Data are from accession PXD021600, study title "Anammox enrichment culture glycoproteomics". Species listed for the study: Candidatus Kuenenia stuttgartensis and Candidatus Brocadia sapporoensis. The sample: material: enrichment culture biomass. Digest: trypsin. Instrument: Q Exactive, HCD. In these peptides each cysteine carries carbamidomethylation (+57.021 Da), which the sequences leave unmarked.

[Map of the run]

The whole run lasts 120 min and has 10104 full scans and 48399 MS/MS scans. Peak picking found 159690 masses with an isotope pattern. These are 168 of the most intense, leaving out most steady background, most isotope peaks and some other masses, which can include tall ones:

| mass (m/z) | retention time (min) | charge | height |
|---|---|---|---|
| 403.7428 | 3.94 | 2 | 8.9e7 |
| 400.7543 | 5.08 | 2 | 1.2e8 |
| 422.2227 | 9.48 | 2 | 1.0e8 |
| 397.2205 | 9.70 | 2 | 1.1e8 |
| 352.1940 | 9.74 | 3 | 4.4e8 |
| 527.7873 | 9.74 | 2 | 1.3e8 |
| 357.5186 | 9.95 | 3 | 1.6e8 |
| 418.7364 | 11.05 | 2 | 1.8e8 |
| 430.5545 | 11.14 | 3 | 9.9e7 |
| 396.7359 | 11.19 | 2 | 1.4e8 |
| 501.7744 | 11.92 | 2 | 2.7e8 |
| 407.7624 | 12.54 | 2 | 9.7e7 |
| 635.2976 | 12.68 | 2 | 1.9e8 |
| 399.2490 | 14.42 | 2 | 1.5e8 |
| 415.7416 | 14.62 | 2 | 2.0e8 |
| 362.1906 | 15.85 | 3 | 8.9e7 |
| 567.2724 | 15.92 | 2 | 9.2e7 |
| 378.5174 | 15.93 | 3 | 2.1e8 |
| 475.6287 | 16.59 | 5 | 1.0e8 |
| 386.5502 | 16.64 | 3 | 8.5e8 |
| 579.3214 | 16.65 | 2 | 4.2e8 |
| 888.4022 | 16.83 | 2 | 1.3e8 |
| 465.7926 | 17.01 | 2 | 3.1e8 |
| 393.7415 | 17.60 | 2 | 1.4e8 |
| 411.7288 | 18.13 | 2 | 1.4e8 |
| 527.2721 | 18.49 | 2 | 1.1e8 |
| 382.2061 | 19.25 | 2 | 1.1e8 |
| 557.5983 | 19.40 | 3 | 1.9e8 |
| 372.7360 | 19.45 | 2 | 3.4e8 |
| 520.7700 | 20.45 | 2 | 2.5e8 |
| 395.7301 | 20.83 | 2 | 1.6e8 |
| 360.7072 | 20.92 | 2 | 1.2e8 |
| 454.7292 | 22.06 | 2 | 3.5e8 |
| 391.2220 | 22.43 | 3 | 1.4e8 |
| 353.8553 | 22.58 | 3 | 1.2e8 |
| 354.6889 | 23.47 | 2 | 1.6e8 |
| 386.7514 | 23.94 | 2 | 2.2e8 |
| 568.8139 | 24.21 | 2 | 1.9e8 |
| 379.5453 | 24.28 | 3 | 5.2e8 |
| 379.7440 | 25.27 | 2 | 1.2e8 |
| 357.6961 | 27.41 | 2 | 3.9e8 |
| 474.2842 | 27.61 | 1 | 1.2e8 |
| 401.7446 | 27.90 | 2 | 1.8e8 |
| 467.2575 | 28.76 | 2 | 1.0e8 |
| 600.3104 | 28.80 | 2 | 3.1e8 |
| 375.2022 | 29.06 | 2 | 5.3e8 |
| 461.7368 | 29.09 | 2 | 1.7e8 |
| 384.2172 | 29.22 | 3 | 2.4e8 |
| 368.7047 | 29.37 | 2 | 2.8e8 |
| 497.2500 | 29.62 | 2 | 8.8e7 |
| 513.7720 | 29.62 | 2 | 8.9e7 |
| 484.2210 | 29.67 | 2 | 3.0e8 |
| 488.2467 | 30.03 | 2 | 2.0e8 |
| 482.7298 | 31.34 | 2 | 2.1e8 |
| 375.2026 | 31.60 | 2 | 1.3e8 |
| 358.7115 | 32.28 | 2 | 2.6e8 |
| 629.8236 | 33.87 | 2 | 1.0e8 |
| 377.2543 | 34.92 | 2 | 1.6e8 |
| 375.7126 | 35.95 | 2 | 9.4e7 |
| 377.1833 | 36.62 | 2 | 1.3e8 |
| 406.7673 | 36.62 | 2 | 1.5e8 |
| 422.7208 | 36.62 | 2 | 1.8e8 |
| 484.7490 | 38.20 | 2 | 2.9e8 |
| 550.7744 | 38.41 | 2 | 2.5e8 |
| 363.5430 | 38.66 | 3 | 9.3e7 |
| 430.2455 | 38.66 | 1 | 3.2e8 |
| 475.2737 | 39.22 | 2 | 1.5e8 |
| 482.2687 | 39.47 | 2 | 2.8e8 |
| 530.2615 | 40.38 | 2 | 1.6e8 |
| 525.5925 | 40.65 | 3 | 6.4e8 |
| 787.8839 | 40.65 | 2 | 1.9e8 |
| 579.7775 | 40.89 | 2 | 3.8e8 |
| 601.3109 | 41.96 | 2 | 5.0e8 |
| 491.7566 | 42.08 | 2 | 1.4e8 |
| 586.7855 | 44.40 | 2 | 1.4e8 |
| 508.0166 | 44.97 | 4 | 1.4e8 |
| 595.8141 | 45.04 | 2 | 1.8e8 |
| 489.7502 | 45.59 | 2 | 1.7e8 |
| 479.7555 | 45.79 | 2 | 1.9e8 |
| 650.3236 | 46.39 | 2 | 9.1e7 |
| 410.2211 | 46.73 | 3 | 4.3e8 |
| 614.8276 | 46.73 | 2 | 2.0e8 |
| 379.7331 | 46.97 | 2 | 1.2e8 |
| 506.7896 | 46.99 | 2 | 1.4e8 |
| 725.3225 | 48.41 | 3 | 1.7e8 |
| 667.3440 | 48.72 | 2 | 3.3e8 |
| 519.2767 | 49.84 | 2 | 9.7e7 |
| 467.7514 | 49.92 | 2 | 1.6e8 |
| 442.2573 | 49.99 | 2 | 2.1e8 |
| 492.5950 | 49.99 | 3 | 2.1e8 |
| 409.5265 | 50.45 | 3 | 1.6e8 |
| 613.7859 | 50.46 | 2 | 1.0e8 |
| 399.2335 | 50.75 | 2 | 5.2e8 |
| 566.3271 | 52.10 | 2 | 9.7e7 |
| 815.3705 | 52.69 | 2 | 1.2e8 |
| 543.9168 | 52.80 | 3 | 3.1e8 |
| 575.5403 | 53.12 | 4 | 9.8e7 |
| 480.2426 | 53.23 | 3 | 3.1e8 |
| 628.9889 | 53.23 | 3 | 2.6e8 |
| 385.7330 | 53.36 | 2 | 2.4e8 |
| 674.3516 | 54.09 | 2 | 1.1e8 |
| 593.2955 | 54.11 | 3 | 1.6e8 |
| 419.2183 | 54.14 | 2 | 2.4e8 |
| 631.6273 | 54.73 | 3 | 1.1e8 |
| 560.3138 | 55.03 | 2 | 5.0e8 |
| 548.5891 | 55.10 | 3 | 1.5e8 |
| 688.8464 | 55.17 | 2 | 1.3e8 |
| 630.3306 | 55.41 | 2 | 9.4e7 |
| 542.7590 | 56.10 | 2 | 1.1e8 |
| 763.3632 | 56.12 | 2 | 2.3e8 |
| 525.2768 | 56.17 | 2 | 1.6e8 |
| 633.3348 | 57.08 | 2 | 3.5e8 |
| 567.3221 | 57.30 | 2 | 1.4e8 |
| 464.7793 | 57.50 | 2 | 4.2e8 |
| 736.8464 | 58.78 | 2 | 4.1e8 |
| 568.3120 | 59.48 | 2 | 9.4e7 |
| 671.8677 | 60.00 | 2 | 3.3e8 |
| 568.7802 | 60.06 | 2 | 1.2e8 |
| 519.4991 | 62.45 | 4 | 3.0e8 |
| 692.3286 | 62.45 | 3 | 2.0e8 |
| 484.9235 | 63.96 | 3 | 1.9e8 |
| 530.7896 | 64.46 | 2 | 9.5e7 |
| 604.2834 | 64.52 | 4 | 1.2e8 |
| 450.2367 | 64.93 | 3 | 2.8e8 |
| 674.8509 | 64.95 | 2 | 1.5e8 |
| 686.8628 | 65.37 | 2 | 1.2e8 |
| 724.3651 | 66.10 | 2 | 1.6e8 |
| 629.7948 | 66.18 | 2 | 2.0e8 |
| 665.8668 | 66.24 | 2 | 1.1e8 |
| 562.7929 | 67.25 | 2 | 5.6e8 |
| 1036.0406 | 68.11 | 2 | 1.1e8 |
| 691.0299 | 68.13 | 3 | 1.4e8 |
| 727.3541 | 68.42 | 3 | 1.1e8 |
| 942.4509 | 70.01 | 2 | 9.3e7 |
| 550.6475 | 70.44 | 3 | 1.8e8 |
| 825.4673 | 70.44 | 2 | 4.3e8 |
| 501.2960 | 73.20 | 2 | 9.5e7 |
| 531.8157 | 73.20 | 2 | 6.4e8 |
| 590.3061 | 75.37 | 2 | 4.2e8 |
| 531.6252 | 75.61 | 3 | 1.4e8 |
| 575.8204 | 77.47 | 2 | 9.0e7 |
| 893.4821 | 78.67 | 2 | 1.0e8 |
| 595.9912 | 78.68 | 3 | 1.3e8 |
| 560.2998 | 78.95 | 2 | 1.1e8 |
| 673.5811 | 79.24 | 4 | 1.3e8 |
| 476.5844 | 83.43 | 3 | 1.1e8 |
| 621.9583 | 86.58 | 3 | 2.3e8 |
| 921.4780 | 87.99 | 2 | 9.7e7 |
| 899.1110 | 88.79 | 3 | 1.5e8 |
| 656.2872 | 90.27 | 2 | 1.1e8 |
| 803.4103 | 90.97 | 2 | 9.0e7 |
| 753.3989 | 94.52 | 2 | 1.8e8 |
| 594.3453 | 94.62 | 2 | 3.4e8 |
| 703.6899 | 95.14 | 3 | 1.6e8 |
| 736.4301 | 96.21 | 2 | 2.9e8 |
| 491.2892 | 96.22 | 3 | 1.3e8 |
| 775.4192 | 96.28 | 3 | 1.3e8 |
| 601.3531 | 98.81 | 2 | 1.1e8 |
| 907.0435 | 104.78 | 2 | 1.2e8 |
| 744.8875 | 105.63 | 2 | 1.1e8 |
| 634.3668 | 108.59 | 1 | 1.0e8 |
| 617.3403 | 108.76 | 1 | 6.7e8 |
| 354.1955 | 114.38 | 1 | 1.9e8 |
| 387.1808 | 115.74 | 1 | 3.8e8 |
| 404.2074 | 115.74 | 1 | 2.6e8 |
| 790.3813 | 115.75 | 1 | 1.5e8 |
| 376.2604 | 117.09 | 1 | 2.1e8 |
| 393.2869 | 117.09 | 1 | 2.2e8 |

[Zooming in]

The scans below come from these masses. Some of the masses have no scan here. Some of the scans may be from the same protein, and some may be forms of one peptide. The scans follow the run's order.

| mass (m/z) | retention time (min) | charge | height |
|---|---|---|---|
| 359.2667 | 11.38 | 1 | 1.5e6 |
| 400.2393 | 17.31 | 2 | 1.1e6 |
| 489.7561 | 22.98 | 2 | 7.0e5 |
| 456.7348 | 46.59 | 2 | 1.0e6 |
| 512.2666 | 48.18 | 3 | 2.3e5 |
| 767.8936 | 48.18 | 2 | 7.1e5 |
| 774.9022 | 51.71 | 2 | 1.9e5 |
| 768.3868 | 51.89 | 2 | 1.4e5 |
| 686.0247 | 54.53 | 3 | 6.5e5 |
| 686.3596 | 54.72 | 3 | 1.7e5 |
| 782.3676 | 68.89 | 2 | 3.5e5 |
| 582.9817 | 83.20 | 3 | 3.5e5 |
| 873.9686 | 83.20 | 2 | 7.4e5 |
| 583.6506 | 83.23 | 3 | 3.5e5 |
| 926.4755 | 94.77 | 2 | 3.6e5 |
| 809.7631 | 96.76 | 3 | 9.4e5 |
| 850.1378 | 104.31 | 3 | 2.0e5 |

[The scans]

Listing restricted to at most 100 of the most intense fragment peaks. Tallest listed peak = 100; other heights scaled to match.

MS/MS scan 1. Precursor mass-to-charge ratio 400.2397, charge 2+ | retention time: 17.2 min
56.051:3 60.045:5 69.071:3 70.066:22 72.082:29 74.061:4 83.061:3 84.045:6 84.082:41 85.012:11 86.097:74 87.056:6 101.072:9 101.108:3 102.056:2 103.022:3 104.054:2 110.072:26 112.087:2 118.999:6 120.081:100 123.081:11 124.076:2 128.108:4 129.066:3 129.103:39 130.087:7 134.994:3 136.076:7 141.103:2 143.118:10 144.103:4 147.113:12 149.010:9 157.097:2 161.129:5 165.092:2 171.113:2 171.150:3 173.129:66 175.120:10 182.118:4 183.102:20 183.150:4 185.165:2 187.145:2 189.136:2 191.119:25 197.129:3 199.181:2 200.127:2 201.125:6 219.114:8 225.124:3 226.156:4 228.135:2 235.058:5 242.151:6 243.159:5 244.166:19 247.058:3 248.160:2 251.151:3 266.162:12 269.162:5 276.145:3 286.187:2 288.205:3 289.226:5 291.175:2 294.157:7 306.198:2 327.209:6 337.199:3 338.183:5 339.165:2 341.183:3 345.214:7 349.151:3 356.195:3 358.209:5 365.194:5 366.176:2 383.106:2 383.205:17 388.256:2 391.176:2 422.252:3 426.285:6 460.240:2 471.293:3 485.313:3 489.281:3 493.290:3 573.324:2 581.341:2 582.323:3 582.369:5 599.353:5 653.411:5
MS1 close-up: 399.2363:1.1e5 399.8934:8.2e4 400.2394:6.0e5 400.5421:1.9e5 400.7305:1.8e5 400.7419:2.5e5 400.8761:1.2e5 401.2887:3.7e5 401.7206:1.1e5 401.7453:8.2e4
First choice: SIQLNPK
Estimated probability: 95%
Source protein: Exported protein (KsCSTR_31420, Q1Q4Y7, Kuenenia stuttgartiensis)
Peaks accounted for: a1 60.045; immonium P 70.066; immonium Q-NH3 84.045; immonium K-NH3 84.082; immonium L/I 86.097; immonium N 87.056; immonium Q 101.072; immonium K 101.108; y1-H2O 129.103; y1-NH3 130.087; y1 147.113; a2 173.129; b2 201.125; y2-H2O 226.156; y2 244.166; y3-NH3 341.183; internal QLN 356.195; y3 358.209; y4 471.293; y5-NH3 582.323; y5 599.353

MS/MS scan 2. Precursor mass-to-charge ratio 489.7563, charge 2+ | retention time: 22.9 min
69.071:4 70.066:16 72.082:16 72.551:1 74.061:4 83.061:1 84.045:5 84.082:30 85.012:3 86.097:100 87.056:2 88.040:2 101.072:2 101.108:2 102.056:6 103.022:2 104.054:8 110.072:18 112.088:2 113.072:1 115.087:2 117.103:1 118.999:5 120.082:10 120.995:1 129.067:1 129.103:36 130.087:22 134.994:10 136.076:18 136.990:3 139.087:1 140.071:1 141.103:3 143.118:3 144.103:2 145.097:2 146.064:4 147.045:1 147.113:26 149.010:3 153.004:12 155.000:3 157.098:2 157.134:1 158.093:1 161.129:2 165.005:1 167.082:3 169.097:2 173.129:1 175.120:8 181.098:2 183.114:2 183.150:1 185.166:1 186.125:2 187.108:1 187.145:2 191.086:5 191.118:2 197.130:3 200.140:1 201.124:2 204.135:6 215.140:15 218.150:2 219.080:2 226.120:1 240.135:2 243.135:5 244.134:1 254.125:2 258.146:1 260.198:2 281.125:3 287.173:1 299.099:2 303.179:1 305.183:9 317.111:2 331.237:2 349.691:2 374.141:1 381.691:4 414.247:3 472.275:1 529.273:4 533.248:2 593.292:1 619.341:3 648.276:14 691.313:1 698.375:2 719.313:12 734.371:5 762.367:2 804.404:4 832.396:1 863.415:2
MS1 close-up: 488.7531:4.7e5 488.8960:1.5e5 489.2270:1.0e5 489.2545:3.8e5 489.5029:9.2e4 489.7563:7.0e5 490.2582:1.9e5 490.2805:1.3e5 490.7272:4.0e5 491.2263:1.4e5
First choice: NRFDDAIK
Estimated probability: 85%
Source protein: Exported protein (KsCSTR_31420, Q1Q4Y7, Kuenenia stuttgartiensis)
Peaks accounted for: immonium K-NH3 84.082; immonium L/I 86.097; a1 87.056; immonium D 88.040; immonium K 101.108; immonium R-NH3 112.088; immonium F 120.082; y1-H2O 129.103; y1-NH3 130.087; y1 147.113; b2-NH3 254.125; y2 260.198; y3 331.237; b4 533.248; b5 648.276; b6 719.313; a7 804.404; b7 832.396

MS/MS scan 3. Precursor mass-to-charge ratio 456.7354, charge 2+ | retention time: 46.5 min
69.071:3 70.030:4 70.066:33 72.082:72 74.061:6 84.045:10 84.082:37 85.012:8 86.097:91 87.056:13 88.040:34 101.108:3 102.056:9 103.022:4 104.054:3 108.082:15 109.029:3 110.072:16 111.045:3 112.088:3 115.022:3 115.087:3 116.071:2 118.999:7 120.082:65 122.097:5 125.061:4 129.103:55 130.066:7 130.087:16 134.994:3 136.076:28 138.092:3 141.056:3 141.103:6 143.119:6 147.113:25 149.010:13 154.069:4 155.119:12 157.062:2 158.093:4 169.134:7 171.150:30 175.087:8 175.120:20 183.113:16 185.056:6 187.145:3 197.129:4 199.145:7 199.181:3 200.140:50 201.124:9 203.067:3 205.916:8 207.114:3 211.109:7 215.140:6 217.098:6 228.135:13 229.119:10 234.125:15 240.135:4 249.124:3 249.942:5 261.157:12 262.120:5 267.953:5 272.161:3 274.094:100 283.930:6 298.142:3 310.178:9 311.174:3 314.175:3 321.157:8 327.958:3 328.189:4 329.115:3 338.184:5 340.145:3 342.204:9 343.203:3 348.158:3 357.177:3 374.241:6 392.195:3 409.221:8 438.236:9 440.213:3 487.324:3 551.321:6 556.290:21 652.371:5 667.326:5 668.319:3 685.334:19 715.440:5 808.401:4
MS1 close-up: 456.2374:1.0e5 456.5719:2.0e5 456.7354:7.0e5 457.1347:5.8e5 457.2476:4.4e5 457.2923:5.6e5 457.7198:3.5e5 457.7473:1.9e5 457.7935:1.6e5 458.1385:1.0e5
First choice: NLEFAYR
Estimated probability: 99%
Source protein: Exported protein (KsCSTR_31420, Q1Q4Y7, Kuenenia stuttgartiensis)
Peaks accounted for: immonium E-H2O 84.045; immonium L/I 86.097; a1 87.056; immonium E 102.056; immonium R-NH3 112.088; immonium F 120.082; immonium Y 136.076; y1-NH3 158.093; y1 175.120; a2 200.140; b2-NH3 211.109; b2 228.135; y2-NH3 321.157; y2 338.184; internal EFA 348.158; b3 357.177; y3-NH3 392.195; y3 409.221; y4 556.290; y5-H2O 667.326; y5 685.334

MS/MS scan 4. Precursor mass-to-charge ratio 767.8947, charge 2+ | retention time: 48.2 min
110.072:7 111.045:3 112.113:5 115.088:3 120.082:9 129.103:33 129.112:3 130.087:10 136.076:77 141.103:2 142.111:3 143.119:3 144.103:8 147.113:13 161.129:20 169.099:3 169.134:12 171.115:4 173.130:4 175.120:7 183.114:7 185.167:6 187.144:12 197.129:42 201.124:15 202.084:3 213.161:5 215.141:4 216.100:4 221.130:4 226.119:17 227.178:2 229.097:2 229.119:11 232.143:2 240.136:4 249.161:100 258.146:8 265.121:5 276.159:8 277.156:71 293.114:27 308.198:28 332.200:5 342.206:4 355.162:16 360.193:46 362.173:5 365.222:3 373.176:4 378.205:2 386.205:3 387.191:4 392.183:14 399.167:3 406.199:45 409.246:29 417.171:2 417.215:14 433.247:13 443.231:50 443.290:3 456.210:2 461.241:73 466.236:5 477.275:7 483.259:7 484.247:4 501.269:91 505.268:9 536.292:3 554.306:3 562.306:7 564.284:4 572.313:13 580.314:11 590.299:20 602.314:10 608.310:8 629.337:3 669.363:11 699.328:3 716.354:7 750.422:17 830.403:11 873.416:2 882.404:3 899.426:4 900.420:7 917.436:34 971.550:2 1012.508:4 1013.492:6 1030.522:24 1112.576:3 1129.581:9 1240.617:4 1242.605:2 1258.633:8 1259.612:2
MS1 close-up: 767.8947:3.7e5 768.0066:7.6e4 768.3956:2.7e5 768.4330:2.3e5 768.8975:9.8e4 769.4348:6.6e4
First choice: LYEVLSNNTPQEK
Estimated probability: 99%
Source protein: Exported protein (KsCSTR_31420, Q1Q4Y7, Kuenenia stuttgartiensis)
Peaks accounted for: y1-H2O 129.103; y1-NH3 130.087; immonium Y 136.076; y1 147.113; internal LS-CO 173.130; internal LS-H2O 183.114; internal VL-CO 185.167; internal LS 201.124; internal SN 202.084; internal VL 213.161; internal NT 216.100; internal PQ 226.119; internal EV 229.119; a2 249.161; y2-H2O 258.146; internal YE-CO 265.121; y2 276.159; b2 277.156; internal YE 293.114; internal EVL 342.206; internal PQE 355.162; a3 378.205; y3-H2O 386.205; y3-NH3 387.191; internal YEV 392.183; b3 406.199; internal TPQE 456.210; a4 477.275; y4-H2O 483.259; y4-NH3 484.247; y4 501.269; b4 505.268; y5 602.314; y6-NH3 699.328; y6 716.354; y7 830.403; y8-H2O 899.426; y8 917.436; y9-H2O 1012.508; y9-NH3 1013.492; y9 1030.522; y10 1129.581; y11-H2O 1240.617; b11-NH3 1242.605; y11 1258.633

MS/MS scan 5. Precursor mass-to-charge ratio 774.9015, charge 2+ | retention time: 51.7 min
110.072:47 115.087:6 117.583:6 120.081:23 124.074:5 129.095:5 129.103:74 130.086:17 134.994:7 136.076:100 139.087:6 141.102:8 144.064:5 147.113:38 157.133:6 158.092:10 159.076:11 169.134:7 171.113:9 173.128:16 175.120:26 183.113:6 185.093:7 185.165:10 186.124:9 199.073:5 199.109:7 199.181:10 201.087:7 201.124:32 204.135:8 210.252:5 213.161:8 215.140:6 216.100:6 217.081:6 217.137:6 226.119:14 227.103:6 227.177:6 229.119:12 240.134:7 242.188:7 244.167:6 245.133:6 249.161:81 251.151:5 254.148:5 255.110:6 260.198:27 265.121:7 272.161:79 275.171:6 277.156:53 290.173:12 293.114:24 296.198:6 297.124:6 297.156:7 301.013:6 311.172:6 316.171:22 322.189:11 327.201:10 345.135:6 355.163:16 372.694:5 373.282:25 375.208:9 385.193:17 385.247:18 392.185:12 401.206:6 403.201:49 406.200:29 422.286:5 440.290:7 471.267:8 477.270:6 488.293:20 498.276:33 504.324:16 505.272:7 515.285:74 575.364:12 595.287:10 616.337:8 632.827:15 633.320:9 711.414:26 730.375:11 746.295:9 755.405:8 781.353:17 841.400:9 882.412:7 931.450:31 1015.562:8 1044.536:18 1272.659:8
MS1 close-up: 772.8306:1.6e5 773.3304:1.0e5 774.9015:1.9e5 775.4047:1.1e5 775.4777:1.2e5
Against scan 4, the neutral mass is about 14.01 Da heavier. Shared peaks include that scan's b2, b3, b4 and y1. Moved by the same mass: scan 4's y2 to 290.173, y4 to 515.285, y5 to 616.337, y6 to 730.375, y8 to 931.450.
First choice: LYEVLSNNTPQE(+14.02)K
Estimated probability: 90%
Source protein: Exported protein (KsCSTR_31420, Q1Q4Y7, Kuenenia stuttgartiensis)
Peaks accounted for: y1-H2O 129.103; y1-NH3 130.086; immonium Y 136.076; y1 147.113; a2 249.161; y2-H2O 272.161; b2 277.156; y2 290.173; internal YEV 392.185; y3-NH3 401.206; b3 406.200; a4 477.270; b4 505.272; y4 515.285; y5 616.337; y6 730.375; y8 931.450; y9 1044.536; y11 1272.659

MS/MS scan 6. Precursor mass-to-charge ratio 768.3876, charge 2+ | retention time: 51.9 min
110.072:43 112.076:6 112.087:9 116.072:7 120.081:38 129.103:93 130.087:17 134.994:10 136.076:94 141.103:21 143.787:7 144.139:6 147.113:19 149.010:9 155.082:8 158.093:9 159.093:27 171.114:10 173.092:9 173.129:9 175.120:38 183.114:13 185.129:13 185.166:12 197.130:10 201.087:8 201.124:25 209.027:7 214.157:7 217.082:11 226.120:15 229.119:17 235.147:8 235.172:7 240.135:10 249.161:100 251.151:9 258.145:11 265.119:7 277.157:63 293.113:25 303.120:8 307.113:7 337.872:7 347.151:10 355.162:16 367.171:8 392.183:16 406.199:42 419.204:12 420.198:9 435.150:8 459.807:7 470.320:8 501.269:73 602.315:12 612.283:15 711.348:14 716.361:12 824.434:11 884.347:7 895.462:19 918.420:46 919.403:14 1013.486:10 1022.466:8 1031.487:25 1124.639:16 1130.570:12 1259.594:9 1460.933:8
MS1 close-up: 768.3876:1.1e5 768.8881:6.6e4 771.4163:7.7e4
Against scan 4, the neutral mass is about 0.99 Da heavier. Shared peaks include that scan's b2, b3, y1, y4, y5 and y6. Moved by the same mass: scan 4's y8 to 918.420, y10 to 1130.570.
First choice: LYEVLSN(+0.98)NTPQEK
Estimated probability: 95%
Source protein: Exported protein (KsCSTR_31420, Q1Q4Y7, Kuenenia stuttgartiensis)
Peaks accounted for: y1-H2O 129.103; y1-NH3 130.087; immonium Y 136.076; y1 147.113; internal LS-CO 173.129; internal LS-H2O 183.114; internal LS 201.124; internal PQ 226.120; internal EV 229.119; a2 249.161; y2-H2O 258.145; internal YE-CO 265.119; b2 277.157; internal YE 293.113; internal PQE 355.162; internal YEV 392.183; b3 406.199; y4 501.269; y5 602.315; y6 716.361; y8 918.420; y9-H2O 1013.486; y10 1130.570

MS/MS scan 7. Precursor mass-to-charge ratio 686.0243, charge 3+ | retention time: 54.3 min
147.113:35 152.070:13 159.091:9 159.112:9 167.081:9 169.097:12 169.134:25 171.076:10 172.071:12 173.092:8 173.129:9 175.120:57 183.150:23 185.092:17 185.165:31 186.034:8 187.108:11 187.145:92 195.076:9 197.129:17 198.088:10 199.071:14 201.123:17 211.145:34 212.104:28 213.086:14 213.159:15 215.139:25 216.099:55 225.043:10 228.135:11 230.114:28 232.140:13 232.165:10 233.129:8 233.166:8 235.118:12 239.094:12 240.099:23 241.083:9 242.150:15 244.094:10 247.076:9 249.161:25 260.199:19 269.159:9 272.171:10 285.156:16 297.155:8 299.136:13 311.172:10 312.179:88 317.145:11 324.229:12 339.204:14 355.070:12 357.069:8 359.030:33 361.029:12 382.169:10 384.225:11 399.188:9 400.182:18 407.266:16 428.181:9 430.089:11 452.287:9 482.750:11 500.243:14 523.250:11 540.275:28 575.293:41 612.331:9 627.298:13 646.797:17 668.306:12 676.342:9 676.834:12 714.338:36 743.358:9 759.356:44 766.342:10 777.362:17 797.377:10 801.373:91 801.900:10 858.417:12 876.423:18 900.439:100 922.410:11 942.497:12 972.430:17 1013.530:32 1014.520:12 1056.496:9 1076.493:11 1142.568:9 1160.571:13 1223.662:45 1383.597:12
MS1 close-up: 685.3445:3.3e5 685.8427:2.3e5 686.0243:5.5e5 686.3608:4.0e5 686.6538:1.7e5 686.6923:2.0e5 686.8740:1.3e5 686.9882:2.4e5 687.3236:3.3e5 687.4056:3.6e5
First choice: TNTTQSVTPLIVSSSPHMR
Estimated probability: 99%
Source protein: Ion-translocating oxidoreductase complex subunit D (rfnD, Q1Q5X4, Kuenenia stuttgartiensis)
Peaks accounted for: y1 175.120; b2-H2O 198.088; b2-NH3 199.071; b2 216.099; b3-H2O 299.136; b3 317.145; internal PLI 324.229; b4-H2O 400.182; y4-NH3 523.250; y4 540.275; y11^2+ 612.331; y5 627.298; y6 714.338; y7 801.373; y8 900.439; y9 1013.530; y11 1223.662

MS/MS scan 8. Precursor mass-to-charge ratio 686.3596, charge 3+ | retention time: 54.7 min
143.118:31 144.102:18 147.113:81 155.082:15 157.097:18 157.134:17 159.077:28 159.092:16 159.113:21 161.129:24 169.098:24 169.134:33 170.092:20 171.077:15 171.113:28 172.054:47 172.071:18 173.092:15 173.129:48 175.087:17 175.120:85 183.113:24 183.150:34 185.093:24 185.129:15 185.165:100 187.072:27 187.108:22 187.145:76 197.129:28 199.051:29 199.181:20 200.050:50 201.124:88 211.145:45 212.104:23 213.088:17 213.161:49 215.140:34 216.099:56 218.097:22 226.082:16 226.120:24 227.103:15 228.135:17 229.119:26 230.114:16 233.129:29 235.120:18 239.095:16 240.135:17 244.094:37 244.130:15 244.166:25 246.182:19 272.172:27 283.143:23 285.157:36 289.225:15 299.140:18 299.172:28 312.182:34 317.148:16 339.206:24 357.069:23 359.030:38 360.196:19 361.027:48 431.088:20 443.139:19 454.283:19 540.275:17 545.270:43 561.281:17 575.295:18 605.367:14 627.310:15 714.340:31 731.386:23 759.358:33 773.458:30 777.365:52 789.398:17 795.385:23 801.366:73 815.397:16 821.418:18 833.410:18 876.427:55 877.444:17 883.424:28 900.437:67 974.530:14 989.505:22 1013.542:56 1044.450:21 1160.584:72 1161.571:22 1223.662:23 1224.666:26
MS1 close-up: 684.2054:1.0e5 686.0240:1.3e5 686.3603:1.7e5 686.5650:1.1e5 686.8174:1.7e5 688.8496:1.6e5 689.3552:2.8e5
First choice: TNTTQSVTPLIVSSSPHMR at M+1
Estimated probability: 99%
Source protein: Ion-translocating oxidoreductase complex subunit D (rfnD, Q1Q5X4, Kuenenia stuttgartiensis)
Peaks accounted for: y1 175.120; b2 216.099; b3-H2O 299.140; b3 317.148; y4 540.275; y5 627.310; y6 714.340; y7 801.366; b8-H2O 815.397; b8 833.410; y8-NH3 883.424; y8 900.437; y11 1223.662; y11 13C 1224.666

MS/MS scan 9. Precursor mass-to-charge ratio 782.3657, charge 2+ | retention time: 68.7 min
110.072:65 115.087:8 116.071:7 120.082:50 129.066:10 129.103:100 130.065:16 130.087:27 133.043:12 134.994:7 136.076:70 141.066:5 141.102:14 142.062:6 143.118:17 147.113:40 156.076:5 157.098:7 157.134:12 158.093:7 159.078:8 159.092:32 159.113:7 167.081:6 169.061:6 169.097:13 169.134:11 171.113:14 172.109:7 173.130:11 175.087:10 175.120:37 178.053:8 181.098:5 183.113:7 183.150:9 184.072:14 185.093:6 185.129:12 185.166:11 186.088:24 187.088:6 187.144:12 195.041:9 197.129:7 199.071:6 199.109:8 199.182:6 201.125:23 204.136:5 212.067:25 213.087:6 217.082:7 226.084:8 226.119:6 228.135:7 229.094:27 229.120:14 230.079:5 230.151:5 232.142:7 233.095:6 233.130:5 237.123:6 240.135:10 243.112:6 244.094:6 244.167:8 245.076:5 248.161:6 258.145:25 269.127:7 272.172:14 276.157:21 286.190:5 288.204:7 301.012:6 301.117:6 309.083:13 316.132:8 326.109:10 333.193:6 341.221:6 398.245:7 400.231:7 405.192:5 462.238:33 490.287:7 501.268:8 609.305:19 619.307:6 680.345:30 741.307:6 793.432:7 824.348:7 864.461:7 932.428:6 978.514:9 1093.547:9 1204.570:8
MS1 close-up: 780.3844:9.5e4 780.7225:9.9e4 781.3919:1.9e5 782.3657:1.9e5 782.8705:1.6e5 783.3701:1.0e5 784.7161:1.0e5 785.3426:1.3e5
First choice: NNNQDNAIAFWEK
Estimated probability: 99%
Source protein: Exported protein (KsCSTR_31420, Q1Q4Y7, Kuenenia stuttgartiensis)
Peaks accounted for: immonium F 120.082; y1-H2O 129.103; y1-NH3 130.087; y1 147.113; immonium W 159.092; b2-NH3 212.067; b2 229.094; y2-H2O 258.145; y2 276.157; internal DNA 301.117; b3-NH3 326.109; internal AFW 405.192; y3 462.238; y4 609.305; y5 680.345; y6 793.432; y7 864.461; y8 978.514; y9 1093.547; y10-NH3 1204.570

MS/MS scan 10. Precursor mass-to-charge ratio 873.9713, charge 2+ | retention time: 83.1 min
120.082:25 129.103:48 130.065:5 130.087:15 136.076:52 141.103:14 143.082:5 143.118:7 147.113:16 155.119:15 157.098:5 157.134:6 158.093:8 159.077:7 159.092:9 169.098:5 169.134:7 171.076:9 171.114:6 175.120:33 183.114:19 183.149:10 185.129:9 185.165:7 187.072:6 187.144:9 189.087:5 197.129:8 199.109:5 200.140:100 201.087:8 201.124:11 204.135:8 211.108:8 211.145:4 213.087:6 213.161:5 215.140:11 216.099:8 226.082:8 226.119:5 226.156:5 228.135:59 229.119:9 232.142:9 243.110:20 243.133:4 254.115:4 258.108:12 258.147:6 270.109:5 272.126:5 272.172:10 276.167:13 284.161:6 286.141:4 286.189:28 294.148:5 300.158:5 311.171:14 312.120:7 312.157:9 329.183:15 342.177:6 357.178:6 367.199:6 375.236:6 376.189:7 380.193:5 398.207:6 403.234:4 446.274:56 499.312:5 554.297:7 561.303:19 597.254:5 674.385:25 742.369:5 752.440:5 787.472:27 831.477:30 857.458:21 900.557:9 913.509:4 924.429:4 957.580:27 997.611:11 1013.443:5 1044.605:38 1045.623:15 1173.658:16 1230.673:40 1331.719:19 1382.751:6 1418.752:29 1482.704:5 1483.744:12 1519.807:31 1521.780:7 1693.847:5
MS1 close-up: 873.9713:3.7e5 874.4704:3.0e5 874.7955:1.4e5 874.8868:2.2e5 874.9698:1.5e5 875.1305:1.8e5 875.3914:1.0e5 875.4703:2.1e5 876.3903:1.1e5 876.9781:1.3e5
First choice: NITSTGESGLLLDAVTR
Estimated probability: 99%
Source protein: Ion-translocating oxidoreductase complex subunit D (rfnD, Q1Q5X4, Kuenenia stuttgartiensis)
Peaks accounted for: internal GL-CO 143.118; y1-NH3 158.093; internal TG 159.077; internal TS-H2O 171.076; internal GL 171.114; y1 175.120; internal VT-H2O 183.114; internal GE 187.072; internal IT-CO 187.144; internal TS 189.087; internal IT-H2O 197.129; a2 200.140; internal VT 201.124; b2-NH3 211.108; internal IT 215.140; b2 228.135; internal LD 229.119; internal SGL 258.147; y2 276.167; internal DAV 286.141; internal LDA 300.158; b3-H2O 311.171; b3-NH3 312.157; b3 329.183; y3 375.236; b4-H2O 398.207; y4 446.274; y5 561.303; y6 674.385; y7 787.472; y8 900.557; y9 957.580; y10 1044.605; y11 1173.658; y12 1230.673; y13 1331.719; y14 1418.752; y15 1519.807

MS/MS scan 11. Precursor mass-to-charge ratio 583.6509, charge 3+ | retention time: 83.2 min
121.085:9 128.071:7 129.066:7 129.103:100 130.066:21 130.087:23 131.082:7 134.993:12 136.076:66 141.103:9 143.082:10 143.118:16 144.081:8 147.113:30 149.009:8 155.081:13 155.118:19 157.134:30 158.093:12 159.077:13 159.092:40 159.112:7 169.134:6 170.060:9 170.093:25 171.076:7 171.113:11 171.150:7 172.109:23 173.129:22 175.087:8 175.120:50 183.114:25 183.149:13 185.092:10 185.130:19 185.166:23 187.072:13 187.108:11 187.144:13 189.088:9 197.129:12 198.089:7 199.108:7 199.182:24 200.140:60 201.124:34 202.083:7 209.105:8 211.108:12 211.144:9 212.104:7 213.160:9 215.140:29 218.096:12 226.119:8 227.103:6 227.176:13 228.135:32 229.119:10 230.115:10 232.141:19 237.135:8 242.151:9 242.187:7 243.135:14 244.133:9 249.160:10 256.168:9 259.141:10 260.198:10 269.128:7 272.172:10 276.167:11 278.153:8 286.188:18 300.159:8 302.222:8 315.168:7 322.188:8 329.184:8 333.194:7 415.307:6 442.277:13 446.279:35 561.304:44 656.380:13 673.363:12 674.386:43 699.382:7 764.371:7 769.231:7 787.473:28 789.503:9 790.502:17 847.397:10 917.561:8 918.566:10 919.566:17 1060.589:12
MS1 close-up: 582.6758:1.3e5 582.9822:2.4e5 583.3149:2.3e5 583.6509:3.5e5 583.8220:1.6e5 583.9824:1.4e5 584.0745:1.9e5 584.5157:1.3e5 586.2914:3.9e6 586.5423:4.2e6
First choice: NITSTGESGLLLDAVTR at M+2
Estimated probability: 99%
Source protein: Ion-translocating oxidoreductase complex subunit D (rfnD, Q1Q5X4, Kuenenia stuttgartiensis)
Peaks accounted for: y1-NH3 158.093; y1 175.120; a2 200.140; b2-NH3 211.108; b2 228.135; y2-NH3 259.141; y2 276.167; internal LDA 300.159; b3 329.184; y4 446.279; y5 561.304; y6-H2O 656.380; y6 674.386; y7 787.473

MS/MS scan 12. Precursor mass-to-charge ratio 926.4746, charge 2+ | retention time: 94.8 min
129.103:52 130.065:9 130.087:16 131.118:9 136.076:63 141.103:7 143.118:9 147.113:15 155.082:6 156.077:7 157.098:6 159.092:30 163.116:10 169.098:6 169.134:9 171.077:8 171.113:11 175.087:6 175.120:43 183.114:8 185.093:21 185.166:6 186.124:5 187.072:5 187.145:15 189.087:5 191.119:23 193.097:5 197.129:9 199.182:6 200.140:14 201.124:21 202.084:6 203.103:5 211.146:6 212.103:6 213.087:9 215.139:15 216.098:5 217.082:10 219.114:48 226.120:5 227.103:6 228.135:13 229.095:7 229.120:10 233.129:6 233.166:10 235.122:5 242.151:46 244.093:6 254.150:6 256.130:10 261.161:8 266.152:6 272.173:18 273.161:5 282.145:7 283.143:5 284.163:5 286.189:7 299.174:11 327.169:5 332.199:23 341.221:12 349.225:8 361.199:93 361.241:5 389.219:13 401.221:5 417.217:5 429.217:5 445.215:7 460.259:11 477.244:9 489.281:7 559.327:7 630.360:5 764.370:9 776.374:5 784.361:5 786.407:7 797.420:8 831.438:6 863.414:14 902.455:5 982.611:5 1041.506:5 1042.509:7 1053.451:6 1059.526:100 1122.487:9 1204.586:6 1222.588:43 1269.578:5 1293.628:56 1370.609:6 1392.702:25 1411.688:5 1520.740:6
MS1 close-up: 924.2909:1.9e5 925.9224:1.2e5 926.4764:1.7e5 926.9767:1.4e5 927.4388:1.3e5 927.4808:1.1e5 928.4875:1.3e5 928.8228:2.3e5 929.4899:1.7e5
First choice: AFLQVAYPVSVNSDWR
Estimated probability: 99%
Source protein: Ion-translocating oxidoreductase complex subunit D (rfnD, Q1Q5X4, Kuenenia stuttgartiensis)
Peaks accounted for: immonium Y 136.076; internal VA-CO 143.118; immonium W 159.092; internal PV-CO 169.134; internal VA 171.113; y1 175.120; a2 191.119; internal PV 197.129; internal QV-CO 200.140; internal NS 202.084; b2 219.114; internal QV 228.135; internal FL-CO 233.166; internal LQ 242.151; internal FL 261.161; internal PVS-H2O 266.152; internal PVS 284.163; internal QVA 299.174; b3 332.199; internal LQV 341.221; y2 361.199; internal FLQ 389.219; b4 460.259; b5 559.327; b6 630.360; y6 776.374; y7 863.414; y9-H2O 1041.506; y9-NH3 1042.509; y9 1059.526; y10-H2O 1204.586; y10 1222.588; y11 1293.628; y12 1392.702; y13 1520.740

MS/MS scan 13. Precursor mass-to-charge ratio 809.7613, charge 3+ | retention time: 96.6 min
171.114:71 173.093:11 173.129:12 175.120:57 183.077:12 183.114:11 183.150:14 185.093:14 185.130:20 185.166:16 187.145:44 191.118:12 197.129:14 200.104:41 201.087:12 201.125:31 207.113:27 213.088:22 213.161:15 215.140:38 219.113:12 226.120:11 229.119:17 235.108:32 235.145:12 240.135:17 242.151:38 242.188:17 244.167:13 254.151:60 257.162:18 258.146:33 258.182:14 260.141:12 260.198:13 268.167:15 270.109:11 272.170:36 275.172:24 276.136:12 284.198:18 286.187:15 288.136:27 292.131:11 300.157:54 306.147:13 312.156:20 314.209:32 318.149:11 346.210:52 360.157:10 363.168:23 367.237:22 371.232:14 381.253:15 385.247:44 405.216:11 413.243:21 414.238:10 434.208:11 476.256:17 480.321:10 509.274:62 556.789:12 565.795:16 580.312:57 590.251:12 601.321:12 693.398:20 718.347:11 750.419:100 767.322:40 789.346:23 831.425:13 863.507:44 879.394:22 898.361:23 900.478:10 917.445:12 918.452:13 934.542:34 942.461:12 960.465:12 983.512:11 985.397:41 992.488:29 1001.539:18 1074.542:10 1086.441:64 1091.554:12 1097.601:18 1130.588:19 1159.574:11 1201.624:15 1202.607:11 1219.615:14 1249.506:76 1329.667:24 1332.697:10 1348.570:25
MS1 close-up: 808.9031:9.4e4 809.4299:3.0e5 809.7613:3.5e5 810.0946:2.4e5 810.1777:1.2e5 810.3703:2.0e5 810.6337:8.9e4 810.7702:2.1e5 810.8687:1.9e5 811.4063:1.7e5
First choice: AVELKPDFTEAQYALGIAYAQK at M+1
Estimated probability: 99%
Source protein: Exported protein (KsCSTR_31420, Q1Q4Y7, Kuenenia stuttgartiensis)
Peaks accounted for: b2 171.114; internal ALG 242.151; y2-H2O 257.162; y2-NH3 258.146; y2 275.172; internal LGI 284.198; b3 300.157; internal AYA 306.147; y3 346.210; internal PDF 360.157; internal AQY 363.168; internal ELK 371.232; a4 385.247; internal YALG 405.216; b4 413.243; internal AQYA 434.208; internal QYAL 476.256; y4 509.274; b10-H2O^2+ 556.789; b10^2+ 565.795; y5 580.312; internal PDFTE 590.251; y6 693.398; y7 750.419; y8 863.507; b8 900.478; y9 934.542; b9 1001.539; y10 1097.601; b10 1130.588; b11 1201.624; b12 1329.667

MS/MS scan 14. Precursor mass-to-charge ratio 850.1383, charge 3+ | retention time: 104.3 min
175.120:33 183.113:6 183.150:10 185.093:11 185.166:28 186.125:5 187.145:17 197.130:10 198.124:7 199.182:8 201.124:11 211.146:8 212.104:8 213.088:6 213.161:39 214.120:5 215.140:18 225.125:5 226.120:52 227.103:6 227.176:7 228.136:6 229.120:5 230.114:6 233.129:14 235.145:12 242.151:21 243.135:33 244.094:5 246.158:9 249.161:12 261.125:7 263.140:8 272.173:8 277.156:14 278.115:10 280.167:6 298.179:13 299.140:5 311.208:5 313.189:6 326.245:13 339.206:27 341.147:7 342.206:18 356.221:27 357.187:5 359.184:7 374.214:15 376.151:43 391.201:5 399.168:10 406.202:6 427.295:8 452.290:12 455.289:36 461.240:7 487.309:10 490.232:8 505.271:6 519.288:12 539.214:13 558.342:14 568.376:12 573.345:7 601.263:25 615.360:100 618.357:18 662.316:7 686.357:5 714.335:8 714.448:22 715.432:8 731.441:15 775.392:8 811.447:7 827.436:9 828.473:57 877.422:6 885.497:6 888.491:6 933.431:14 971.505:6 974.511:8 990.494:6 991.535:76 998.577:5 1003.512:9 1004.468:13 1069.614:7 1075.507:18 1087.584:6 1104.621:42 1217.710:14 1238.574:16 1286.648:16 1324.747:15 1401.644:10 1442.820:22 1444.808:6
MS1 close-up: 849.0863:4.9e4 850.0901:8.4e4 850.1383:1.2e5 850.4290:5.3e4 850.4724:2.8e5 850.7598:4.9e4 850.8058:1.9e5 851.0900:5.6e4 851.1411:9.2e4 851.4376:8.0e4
First choice: IVLELYPYDPQILYNVGAIQAR
Estimated probability: 99%
Source protein: Exported protein (KsCSTR_31420, Q1Q4Y7, Kuenenia stuttgartiensis)
Peaks accounted for: y1 175.120; a2 185.166; b2 213.161; internal VGA 228.136; internal GAI 242.151; y2 246.158; internal AIQ 313.189; b3 326.245; internal PQI 339.206; internal DPQ 341.147; internal VLE 342.206; internal LEL 356.221; y3-NH3 357.187; y3 374.214; internal PYD 376.151; internal LYN 391.201; internal ELY 406.202; a4 427.295; internal PQIL 452.290; b4 455.289; internal YPYD 539.214; y5 558.342; b5 568.376; internal PYDPQ 601.263; y6 615.360; b6 731.441; y8-NH3 811.447; y8 828.473; y9-NH3 974.511; y10-NH3 1087.584; y10 1104.621; y11 1217.710; y13 1442.820

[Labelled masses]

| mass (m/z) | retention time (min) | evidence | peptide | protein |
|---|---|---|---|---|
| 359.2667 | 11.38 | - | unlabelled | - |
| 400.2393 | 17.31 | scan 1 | SIQLNPK | Exported protein (Q1Q4Y7) |
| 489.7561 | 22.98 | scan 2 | NRFDDAIK | Exported protein (Q1Q4Y7) |
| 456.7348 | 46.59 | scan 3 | NLEFAYR | Exported protein (Q1Q4Y7) |
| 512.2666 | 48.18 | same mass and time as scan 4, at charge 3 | LYEVLSNNTPQEK | Exported protein (Q1Q4Y7) |
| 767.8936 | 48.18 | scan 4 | LYEVLSNNTPQEK | Exported protein (Q1Q4Y7) |
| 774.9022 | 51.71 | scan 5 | LYEVLSNNTPQE(+14.02)K | Exported protein (Q1Q4Y7) |
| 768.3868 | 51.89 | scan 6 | LYEVLSN(+0.98)NTPQEK | Exported protein (Q1Q4Y7) |
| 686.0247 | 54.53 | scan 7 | TNTTQSVTPLIVSSSPHMR | rfnD |
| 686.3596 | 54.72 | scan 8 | TNTTQSVTPLIVSSSPHMR at M+1 | rfnD |
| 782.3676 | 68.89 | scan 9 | NNNQDNAIAFWEK | Exported protein (Q1Q4Y7) |
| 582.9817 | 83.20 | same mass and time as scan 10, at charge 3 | NITSTGESGLLLDAVTR | rfnD |
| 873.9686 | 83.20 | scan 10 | NITSTGESGLLLDAVTR | rfnD |
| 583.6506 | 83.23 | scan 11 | NITSTGESGLLLDAVTR at M+2 | rfnD |
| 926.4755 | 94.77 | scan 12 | AFLQVAYPVSVNSDWR | rfnD |
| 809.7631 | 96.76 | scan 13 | AVELKPDFTEAQYALGIAYAQK at M+1 | Exported protein (Q1Q4Y7) |
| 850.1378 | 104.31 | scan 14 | IVLELYPYDPQILYNVGAIQAR | Exported protein (Q1Q4Y7) |

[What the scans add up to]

- Scans 1, 2, 3, 4, 5, 6, 9, 13 and 14: 7 peptides of Exported protein (KsCSTR_31420, Q1Q4Y7, Kuenenia stuttgartiensis). These scans cover residues 88-152, 191-197, 204-210 and 224-236 of its 236 residues.
- Scans 7, 8, 10, 11 and 12: 3 peptides of Ion-translocating oxidoreductase complex subunit D (rfnD, Q1Q5X4, Kuenenia stuttgartiensis). These scans cover residues 2-20, 137-152 and 165-181 of its 343 residues.